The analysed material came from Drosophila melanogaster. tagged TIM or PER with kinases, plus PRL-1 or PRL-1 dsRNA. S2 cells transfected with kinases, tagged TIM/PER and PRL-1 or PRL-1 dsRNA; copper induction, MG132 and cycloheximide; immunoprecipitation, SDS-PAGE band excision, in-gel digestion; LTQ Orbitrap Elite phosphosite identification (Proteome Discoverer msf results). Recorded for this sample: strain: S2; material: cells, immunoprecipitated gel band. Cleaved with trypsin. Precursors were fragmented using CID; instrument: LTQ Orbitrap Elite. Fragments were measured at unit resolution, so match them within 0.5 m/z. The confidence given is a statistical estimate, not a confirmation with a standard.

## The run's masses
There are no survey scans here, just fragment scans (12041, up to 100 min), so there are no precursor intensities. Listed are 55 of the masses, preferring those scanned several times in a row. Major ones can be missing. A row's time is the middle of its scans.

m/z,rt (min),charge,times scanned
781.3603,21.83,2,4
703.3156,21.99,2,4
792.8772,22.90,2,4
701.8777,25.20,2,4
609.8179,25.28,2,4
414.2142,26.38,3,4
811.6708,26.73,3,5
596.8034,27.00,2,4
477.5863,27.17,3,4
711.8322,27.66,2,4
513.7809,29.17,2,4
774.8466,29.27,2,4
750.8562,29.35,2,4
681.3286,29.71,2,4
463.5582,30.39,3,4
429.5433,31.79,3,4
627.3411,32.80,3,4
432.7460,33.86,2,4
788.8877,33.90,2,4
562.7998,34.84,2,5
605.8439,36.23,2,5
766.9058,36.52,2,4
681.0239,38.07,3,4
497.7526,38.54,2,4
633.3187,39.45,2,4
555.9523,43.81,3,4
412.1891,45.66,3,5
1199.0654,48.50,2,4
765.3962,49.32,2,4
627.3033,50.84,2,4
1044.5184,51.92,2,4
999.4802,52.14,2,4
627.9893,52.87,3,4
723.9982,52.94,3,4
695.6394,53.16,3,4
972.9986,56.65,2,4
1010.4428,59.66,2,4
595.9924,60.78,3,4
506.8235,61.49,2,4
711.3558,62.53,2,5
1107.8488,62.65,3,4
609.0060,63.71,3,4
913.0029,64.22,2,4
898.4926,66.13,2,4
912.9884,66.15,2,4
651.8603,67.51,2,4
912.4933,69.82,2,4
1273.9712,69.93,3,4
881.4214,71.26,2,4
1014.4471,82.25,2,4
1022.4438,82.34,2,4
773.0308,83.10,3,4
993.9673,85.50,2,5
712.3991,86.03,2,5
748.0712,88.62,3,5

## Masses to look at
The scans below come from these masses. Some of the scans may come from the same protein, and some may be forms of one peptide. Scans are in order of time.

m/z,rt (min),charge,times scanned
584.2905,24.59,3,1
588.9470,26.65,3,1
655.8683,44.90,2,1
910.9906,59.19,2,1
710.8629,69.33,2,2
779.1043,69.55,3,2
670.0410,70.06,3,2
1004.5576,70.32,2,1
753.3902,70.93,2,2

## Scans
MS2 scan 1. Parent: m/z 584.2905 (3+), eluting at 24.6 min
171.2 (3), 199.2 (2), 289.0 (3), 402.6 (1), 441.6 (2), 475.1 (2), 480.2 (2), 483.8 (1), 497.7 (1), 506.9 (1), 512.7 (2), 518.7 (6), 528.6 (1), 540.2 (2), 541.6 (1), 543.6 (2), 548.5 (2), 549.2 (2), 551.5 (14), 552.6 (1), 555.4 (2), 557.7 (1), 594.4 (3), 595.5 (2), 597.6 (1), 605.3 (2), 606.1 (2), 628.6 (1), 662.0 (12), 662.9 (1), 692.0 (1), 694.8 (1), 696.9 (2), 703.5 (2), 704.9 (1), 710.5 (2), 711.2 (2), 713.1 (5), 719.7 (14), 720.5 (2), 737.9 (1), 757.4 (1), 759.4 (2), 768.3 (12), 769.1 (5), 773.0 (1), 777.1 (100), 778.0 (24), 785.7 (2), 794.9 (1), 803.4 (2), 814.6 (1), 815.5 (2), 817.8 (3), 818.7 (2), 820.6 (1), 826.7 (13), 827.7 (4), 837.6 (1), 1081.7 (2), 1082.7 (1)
Top hit: VVDDLKDENEQYRK (confidence 99%)
Protein: Splicing factor 3B subunit 1 (Sf3b1, Q9VPR5)
Annotated peaks: 171.2 a2; 480.2 y11(3+); 551.5 y13(3+); 594.4 y4; 595.5 y4 isotope; 605.3 y9(2+); 662.0 y10(2+); 719.7 y11(2+); 777.1 y12(2+); 826.7 y13(2+)

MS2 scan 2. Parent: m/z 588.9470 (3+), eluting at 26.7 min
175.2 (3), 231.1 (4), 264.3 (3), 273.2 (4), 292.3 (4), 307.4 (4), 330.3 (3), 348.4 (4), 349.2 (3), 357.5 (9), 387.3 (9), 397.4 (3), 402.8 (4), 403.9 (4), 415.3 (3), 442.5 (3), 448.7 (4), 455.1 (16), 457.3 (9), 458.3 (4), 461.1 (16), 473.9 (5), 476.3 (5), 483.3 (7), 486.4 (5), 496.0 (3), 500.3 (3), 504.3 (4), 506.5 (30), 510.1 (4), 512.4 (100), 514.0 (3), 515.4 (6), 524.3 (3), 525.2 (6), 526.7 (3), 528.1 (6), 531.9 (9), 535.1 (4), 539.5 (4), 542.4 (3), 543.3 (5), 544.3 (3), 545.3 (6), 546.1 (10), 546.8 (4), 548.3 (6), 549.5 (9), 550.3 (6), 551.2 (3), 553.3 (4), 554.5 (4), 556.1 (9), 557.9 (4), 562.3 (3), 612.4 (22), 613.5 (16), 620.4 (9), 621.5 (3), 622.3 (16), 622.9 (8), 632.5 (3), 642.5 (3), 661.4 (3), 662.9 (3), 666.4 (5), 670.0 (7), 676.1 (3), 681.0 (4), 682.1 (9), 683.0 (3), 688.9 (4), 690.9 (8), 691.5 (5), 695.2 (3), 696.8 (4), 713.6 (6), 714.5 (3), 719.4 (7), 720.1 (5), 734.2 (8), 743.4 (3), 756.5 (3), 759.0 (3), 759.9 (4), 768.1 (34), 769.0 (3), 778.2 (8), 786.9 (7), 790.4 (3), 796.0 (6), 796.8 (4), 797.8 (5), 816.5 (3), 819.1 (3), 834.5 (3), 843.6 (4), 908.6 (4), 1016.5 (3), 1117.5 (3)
Top hit: ETPGHSGWAETPKPDR (confidence 99%)
Protein: Splicing factor 3B subunit 1 (Sf3b1, Q9VPR5)
Annotated peaks: 175.2 y1; 231.1 b2; 357.5 y6(2+); 387.3 y3; 457.3 y8(2+); 461.1 y12(3+); 512.4 y14(3+); 515.4 y4; 546.1 y15(3+); 612.4 y5; 622.3 y11(2+); 666.4 b7; 682.1 y12-H2O(2+); 768.1 y14(2+)

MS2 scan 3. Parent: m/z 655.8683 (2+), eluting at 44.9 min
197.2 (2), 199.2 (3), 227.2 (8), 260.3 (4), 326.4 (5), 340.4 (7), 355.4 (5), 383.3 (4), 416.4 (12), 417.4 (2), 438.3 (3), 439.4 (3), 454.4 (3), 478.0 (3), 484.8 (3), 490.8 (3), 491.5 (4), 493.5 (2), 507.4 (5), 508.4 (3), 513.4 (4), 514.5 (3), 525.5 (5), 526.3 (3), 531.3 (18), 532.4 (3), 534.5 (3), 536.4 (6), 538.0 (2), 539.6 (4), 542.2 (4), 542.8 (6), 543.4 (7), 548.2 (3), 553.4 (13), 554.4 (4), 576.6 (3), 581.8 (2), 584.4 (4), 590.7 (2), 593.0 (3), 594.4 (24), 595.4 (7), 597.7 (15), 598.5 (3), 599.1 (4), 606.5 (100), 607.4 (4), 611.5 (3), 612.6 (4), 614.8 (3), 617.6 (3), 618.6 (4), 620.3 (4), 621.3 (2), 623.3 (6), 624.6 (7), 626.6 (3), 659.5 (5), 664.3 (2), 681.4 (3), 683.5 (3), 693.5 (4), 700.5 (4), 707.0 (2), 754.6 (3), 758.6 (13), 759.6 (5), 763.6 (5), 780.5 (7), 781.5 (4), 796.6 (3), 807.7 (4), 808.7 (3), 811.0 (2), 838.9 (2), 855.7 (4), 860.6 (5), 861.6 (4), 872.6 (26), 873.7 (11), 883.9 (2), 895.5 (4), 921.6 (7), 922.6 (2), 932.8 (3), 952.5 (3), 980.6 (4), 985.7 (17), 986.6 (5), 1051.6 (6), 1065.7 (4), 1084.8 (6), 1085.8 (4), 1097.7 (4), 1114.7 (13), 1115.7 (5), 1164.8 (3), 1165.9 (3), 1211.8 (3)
Top hit: VPELNVQDGVLK (confidence 99%)
Protein: Splicing factor 3B subunit 1 (Sf3b1, Q9VPR5) (or a close relative)
Annotated peaks: 197.2 b2; 260.3 y2; 416.4 y4; 417.4 y4 isotope; 439.4 b4; 513.4 y5-H2O; 525.5 a5; 531.3 y5; 532.4 y5 isotope; 536.4 b5-NH3; 553.4 b5; 554.4 b5 isotope; 606.5 y11(2+); 659.5 y6; 758.6 y7; 759.6 y7 isotope; 763.6 b7-NH3; 780.5 b7; 872.6 y8; 873.7 y8 isotope; 895.5 b8; 952.5 b9; 985.7 y9; 986.6 y9 isotope; 1051.6 b10; 1114.7 y10; 1115.7 y10 isotope; 1164.8 b11; 1211.8 y11

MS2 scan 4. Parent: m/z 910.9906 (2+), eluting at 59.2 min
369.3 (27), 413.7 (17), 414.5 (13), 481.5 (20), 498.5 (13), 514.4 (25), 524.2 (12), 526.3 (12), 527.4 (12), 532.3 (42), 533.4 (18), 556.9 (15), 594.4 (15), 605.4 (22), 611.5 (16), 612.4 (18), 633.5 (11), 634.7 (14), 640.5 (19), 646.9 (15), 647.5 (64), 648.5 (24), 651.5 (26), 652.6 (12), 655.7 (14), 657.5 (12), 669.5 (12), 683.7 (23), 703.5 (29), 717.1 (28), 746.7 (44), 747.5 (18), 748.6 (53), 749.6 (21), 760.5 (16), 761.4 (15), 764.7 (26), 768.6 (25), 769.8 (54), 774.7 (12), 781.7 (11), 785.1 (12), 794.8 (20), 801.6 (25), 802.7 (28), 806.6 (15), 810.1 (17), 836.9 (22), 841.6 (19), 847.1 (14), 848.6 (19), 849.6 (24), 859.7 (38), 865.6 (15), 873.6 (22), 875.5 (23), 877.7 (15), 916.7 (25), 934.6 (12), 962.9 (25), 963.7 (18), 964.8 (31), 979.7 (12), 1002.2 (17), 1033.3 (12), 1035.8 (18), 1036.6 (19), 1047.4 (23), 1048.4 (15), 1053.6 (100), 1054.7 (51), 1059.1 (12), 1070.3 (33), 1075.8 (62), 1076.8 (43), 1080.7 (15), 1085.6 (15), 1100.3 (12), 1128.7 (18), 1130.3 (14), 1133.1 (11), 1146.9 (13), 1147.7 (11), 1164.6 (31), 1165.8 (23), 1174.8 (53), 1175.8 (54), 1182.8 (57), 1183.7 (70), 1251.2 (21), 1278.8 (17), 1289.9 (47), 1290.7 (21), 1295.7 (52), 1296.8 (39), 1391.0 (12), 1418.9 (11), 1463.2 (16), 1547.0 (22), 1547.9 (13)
Top hit: ALVEIIEHGLVDEQQK (confidence 99%)
Protein: Splicing factor 3B subunit 1 (Sf3b1, Q9VPR5)
Annotated peaks: 498.5 a5; 514.4 y4-H2O; 526.3 b5; 532.3 y4; 533.4 y4 isotope; 611.5 a6; 647.5 y5; 648.5 y5 isotope; 746.7 y6; 747.5 y6 isotope; 768.6 b7; 769.8 y13(2+); 841.6 y7-H2O; 859.7 y7; 916.7 y8; 962.9 b9; 963.7 b9 isotope; 1053.6 y9; 1054.7 y9 isotope; 1075.8 b10; 1076.8 b10 isotope; 1174.8 b11; 1182.8 y10; 1289.9 b12; 1290.7 b12 isotope; 1295.7 y11; 1296.8 y11 isotope; 1418.9 b13; 1547.0 b14; 1547.9 b14 isotope

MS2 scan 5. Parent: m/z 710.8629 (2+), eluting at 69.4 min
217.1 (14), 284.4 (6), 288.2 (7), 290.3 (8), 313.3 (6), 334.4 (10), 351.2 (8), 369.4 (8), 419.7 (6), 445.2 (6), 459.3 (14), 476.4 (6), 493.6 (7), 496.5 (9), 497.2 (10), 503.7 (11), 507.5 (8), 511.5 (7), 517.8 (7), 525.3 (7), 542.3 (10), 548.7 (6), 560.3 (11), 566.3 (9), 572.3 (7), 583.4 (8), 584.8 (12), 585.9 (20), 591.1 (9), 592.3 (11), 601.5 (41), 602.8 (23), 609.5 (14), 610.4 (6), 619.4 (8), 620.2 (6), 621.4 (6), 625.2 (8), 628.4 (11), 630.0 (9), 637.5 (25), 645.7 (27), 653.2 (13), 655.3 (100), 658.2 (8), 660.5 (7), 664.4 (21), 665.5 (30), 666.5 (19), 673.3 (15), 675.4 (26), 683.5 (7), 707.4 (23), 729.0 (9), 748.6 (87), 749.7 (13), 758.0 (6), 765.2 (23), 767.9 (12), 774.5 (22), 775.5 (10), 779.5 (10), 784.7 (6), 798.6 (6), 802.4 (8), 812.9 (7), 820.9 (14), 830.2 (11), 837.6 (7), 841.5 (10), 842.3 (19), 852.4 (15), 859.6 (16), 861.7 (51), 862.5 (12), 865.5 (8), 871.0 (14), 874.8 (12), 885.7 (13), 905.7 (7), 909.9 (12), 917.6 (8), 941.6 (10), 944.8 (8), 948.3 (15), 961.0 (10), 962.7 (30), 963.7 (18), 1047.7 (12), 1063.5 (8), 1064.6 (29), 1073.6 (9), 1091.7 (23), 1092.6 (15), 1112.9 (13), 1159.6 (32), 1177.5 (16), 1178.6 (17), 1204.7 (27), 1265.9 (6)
Top hit: SELETIFDELPK (confidence 99%)
Protein: Uncharacterized protein, isoform B (EP(2)2054, A1Z9K0)
Annotated peaks: 217.1 b2; 313.3 b3-NH3; 459.3 b4; 542.3 b5-H2O; 560.3 b5; 583.4 y5-H2O; 601.5 y5; 748.6 y6; 749.7 y6 isotope; 802.4 b7-H2O; 861.7 y7; 862.5 y7 isotope; 917.6 b8-H2O; 962.7 y8; 963.7 y8 isotope; 1064.6 b9; 1091.7 y9; 1092.6 y9 isotope; 1159.6 b10-H2O; 1204.7 y10

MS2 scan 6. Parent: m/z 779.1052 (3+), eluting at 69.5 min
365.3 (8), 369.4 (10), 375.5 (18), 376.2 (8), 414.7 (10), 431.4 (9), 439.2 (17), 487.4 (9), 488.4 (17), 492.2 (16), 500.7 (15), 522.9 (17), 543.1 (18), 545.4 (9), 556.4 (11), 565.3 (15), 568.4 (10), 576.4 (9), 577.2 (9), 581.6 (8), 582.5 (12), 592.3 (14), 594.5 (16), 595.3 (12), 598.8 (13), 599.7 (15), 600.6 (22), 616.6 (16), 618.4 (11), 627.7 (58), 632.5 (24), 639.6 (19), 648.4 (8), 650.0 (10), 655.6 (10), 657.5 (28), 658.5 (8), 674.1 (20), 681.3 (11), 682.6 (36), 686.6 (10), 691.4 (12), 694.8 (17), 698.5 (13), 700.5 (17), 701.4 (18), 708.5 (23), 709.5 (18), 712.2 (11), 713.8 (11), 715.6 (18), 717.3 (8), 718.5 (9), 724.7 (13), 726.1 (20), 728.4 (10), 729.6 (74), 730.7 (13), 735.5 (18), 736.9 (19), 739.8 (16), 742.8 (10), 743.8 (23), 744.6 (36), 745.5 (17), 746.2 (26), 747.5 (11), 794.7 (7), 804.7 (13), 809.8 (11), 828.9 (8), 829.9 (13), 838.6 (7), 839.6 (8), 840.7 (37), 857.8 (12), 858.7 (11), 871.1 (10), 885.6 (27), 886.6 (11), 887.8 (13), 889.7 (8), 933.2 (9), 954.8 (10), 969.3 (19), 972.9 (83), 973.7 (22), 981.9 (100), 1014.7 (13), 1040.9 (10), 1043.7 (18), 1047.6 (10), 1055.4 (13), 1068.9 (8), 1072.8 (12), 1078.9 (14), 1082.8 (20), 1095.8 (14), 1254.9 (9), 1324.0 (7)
Top hit: ILFPGEIPNTPLASGVLQLNNK (confidence 99%)
Protein: Uncharacterized protein, isoform B (EP(2)2054, A1Z9K0)
Annotated peaks: 365.3 y6(2+); 375.5 y3; 488.4 y4; 616.6 y5; 627.7 y12(2+); 657.5 b6; 658.5 b6 isotope; 682.6 b13(2+); 726.1 b14(2+) or y14-H2O(2+); 729.6 y6; 730.7 y6 isotope; 828.9 y7; 839.6 a8; 885.6 y8; 886.6 y8 isotope; 933.2 y18(2+); 972.9 y9; 1043.7 y10; 1055.4 y20(2+); 1082.8 b10

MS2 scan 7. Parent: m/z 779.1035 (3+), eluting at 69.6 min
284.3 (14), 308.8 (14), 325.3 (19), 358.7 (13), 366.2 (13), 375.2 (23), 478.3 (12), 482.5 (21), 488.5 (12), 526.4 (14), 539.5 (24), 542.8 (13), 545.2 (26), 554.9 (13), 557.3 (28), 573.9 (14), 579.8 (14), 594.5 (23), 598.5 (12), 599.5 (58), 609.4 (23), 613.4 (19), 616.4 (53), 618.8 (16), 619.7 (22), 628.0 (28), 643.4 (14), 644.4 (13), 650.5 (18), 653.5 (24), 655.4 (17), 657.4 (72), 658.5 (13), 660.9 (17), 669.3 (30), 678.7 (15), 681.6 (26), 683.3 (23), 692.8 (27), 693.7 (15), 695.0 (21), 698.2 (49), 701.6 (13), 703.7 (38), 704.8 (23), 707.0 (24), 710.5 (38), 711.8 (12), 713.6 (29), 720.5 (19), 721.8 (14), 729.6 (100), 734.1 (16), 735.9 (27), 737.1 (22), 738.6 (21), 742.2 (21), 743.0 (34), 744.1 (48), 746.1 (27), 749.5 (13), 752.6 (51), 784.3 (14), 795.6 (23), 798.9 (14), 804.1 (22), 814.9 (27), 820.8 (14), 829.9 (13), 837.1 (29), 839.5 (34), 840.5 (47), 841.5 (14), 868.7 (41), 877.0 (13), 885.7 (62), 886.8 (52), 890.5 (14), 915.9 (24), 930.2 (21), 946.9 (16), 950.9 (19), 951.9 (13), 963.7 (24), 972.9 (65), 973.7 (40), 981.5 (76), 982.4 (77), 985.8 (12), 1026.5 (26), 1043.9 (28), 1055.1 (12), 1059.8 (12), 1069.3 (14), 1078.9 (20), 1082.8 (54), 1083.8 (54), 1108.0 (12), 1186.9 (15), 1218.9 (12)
Same precursor as scan 6 and at about the same time. The peaks in common include scan 6's y3, y4, y5, y6, y8, y9, y10 and y20(2+).
Top hit: ILFPGEIPNTPLASGVLQLNNK (confidence 99%)
Protein: Uncharacterized protein, isoform B (EP(2)2054, A1Z9K0)
Annotated peaks: 375.2 y3; 488.5 y4; 616.4 y5; 657.4 b6; 658.5 b6 isotope; 729.6 y6; 752.6 b7-H2O; 804.1 b16(2+); 840.5 y16(2+); 885.7 y8; 972.9 y9; 973.7 y9 isotope; 1043.9 y10; 1055.1 y20(2+); 1082.8 b10

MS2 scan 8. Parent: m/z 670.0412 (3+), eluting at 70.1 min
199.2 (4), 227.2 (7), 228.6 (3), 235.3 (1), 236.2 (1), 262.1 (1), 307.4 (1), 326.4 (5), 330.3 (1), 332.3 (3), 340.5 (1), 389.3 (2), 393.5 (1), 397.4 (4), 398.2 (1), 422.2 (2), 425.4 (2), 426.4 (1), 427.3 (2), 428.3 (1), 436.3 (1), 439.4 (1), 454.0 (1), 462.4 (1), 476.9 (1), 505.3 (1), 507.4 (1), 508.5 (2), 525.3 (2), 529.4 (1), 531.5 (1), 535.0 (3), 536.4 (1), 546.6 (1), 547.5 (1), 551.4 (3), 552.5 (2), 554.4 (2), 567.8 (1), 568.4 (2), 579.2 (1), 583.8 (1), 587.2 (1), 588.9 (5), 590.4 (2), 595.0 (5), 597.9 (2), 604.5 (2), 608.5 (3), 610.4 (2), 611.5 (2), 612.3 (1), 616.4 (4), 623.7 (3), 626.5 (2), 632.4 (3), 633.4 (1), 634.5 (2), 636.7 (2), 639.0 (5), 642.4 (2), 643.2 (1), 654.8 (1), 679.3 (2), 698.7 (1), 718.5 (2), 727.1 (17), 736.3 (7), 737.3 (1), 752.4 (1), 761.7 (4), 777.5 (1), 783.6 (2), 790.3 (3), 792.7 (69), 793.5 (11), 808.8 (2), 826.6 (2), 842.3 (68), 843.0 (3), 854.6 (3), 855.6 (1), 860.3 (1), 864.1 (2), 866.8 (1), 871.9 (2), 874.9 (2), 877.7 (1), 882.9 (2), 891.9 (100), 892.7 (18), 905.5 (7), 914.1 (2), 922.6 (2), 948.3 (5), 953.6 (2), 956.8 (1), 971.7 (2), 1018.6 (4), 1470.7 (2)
Top hit: ILVVIEPLLIDEDHYAR (confidence 99%)
Protein: Splicing factor 3B subunit 1 (Sf3b1, Q9VPR5)
Annotated peaks: 199.2 a2; 227.2 b2; 326.4 b3; 397.4 a4; 727.1 y12-H2O(2+); 792.7 y13(2+); 842.3 y14(2+); 891.9 y15(2+); 905.5 y7; 948.3 y16(2+); 1018.6 y8; 1470.7 y12

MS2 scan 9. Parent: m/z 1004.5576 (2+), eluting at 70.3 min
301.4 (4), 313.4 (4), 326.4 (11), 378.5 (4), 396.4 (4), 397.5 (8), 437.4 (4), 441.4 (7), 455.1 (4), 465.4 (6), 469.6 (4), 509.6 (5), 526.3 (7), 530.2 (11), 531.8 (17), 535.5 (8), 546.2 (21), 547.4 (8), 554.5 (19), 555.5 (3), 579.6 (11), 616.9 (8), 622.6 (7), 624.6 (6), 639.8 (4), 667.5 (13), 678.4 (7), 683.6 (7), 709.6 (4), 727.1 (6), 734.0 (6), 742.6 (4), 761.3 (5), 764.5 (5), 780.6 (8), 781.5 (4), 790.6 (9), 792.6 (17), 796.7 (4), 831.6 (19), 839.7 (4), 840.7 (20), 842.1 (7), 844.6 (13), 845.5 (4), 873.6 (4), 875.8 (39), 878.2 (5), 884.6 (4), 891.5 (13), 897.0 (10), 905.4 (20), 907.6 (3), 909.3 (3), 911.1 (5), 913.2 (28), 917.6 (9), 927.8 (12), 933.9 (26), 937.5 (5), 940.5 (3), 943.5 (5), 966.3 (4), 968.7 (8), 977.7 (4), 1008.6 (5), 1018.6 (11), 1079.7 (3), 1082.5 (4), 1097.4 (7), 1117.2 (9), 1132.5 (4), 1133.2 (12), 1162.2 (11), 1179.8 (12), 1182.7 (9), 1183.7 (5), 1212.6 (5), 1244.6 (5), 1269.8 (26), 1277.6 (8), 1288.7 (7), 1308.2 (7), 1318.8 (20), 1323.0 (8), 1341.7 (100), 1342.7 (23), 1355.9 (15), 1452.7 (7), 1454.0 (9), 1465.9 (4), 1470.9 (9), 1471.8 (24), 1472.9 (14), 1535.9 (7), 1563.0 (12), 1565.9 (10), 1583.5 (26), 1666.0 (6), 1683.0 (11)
The same neutral mass as scan 8, in a different charge state and at about the same time. Shared peaks include scan 8's b3, y7, y8, y12, y13(2+), y14(2+) and y15(2+).
Top hit: ILVVIEPLLIDEDHYAR (confidence 99%)
Protein: Splicing factor 3B subunit 1 (Sf3b1, Q9VPR5)
Annotated peaks: 326.4 b3; 397.5 a4; 546.2 y4; 547.4 y4 isotope; 667.5 b6; 764.5 b7; 790.6 y6; 792.6 y13(2+); 842.1 y14(2+); 891.5 y15(2+); 905.4 y7; 917.6 b16(2+); 1018.6 y8; 1244.6 y10; 1341.7 y11; 1342.7 y11 isotope; 1452.7 y12-H2O; 1470.9 y12; 1666.0 y14-NH3; 1683.0 y14

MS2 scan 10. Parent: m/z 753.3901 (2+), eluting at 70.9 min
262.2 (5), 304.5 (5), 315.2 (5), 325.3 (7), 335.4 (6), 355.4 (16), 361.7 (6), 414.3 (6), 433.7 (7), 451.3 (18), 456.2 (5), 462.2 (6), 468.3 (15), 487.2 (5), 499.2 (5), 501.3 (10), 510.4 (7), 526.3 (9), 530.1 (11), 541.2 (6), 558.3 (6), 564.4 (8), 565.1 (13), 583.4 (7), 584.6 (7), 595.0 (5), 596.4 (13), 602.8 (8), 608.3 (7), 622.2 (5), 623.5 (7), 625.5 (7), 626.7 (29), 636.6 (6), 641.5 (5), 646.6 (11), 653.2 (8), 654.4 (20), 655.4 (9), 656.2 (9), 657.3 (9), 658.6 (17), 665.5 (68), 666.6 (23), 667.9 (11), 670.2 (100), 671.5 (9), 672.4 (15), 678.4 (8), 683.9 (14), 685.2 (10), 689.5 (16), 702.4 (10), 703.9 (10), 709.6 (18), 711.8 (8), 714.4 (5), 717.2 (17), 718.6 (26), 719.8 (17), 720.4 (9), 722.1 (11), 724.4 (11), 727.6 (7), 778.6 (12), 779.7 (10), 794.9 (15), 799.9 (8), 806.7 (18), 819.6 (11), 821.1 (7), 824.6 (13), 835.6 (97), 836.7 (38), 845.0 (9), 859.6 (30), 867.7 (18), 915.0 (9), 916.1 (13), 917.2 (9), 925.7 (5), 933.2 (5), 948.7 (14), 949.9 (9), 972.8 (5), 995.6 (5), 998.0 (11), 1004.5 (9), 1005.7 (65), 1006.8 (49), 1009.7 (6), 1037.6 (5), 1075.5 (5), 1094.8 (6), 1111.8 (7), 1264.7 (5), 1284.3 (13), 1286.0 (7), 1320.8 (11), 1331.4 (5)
Top hit: ANEWGLGLTLFER (confidence 99%)
Protein: Uncharacterized protein, isoform B (EP(2)2054, A1Z9K0)
Annotated peaks: 315.2 b3; 451.3 y3; 501.3 b4; 558.3 b5; 564.4 y4; 654.4 b6-NH3; 655.4 b6-NH3 isotope; 665.5 y5; 666.6 y5 isotope; 671.5 b6; 778.6 y6; 824.6 b8-NH3; 835.6 y7; 836.7 y7 isotope; 948.7 y8; 1005.7 y9; 1006.8 y9 isotope; 1037.6 b10-H2O; 1320.8 y11

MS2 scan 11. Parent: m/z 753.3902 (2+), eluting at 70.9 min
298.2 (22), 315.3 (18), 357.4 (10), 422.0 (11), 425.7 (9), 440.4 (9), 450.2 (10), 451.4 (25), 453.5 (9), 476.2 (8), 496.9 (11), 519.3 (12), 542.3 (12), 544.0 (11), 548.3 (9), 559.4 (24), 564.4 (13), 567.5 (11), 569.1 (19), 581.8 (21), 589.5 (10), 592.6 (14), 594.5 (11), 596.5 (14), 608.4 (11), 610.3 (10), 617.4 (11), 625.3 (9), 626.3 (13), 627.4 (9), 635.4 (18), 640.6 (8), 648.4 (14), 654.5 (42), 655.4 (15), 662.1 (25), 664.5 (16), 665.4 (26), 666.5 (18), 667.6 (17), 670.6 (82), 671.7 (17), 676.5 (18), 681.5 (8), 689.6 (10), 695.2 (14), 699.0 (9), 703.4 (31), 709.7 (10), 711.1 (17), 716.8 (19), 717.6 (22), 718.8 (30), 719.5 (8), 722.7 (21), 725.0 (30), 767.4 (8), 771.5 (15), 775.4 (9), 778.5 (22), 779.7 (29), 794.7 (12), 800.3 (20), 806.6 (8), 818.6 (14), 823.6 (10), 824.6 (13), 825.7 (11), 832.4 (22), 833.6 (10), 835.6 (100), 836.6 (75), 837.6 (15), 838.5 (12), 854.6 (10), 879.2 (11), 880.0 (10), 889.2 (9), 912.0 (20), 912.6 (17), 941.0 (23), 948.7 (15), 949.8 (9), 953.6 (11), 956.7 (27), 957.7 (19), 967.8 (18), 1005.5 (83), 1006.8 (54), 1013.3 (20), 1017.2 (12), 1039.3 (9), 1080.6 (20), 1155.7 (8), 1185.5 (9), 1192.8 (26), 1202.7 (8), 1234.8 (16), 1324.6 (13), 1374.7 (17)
Same precursor as scan 10 and at about the same time. Shared peaks include that scan's b3, y3, y4, y5, y6, y7, y8 and y9.
Top hit: ANEWGLGLTLFER (confidence 99%)
Protein: Uncharacterized protein, isoform B (EP(2)2054, A1Z9K0)
Annotated peaks: 298.2 b3-NH3; 315.3 b3; 451.4 y3; 564.4 y4; 596.5 y10(2+); 648.4 y5-NH3; 665.4 y5; 778.5 y6; 823.6 b8-H2O; 835.6 y7; 948.7 y8; 949.8 y8 isotope; 1005.5 y9; 1202.7 b11

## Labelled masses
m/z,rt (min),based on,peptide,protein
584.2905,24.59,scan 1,VVDDLKDENEQYRK,Sf3b1
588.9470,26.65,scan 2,ETPGHSGWAETPKPDR,Sf3b1
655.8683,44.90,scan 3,VPELNVQDGVLK,Sf3b1 (or a close relative)
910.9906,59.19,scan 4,ALVEIIEHGLVDEQQK,Sf3b1
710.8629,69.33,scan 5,SELETIFDELPK,"Uncharacterized protein, isoform B (A1Z9K0)"
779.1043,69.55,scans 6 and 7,ILFPGEIPNTPLASGVLQLNNK,"Uncharacterized protein, isoform B (A1Z9K0)"
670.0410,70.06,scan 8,ILVVIEPLLIDEDHYAR,Sf3b1
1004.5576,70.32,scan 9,ILVVIEPLLIDEDHYAR,Sf3b1
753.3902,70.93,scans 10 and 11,ANEWGLGLTLFER,"Uncharacterized protein, isoform B (A1Z9K0)"

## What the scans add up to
- Scans 1, 2, 3, 4, 8 and 9: 5 peptides of Splicing factor 3B subunit 1 (Sf3b1, Q9VPR5). These scans cover residues 306-321, 610-626, 721-736, 889-902 and 1174-1185 of its 1340 residues. 1 of the peptides could also come from a close relative.
- Scans 5, 6, 7, 10 and 11: 3 peptides of Uncharacterized protein, isoform B (EP(2)2054, A1Z9K0). These scans cover residues 587-608, 807-819 and 1113-1124 of its 1333 residues.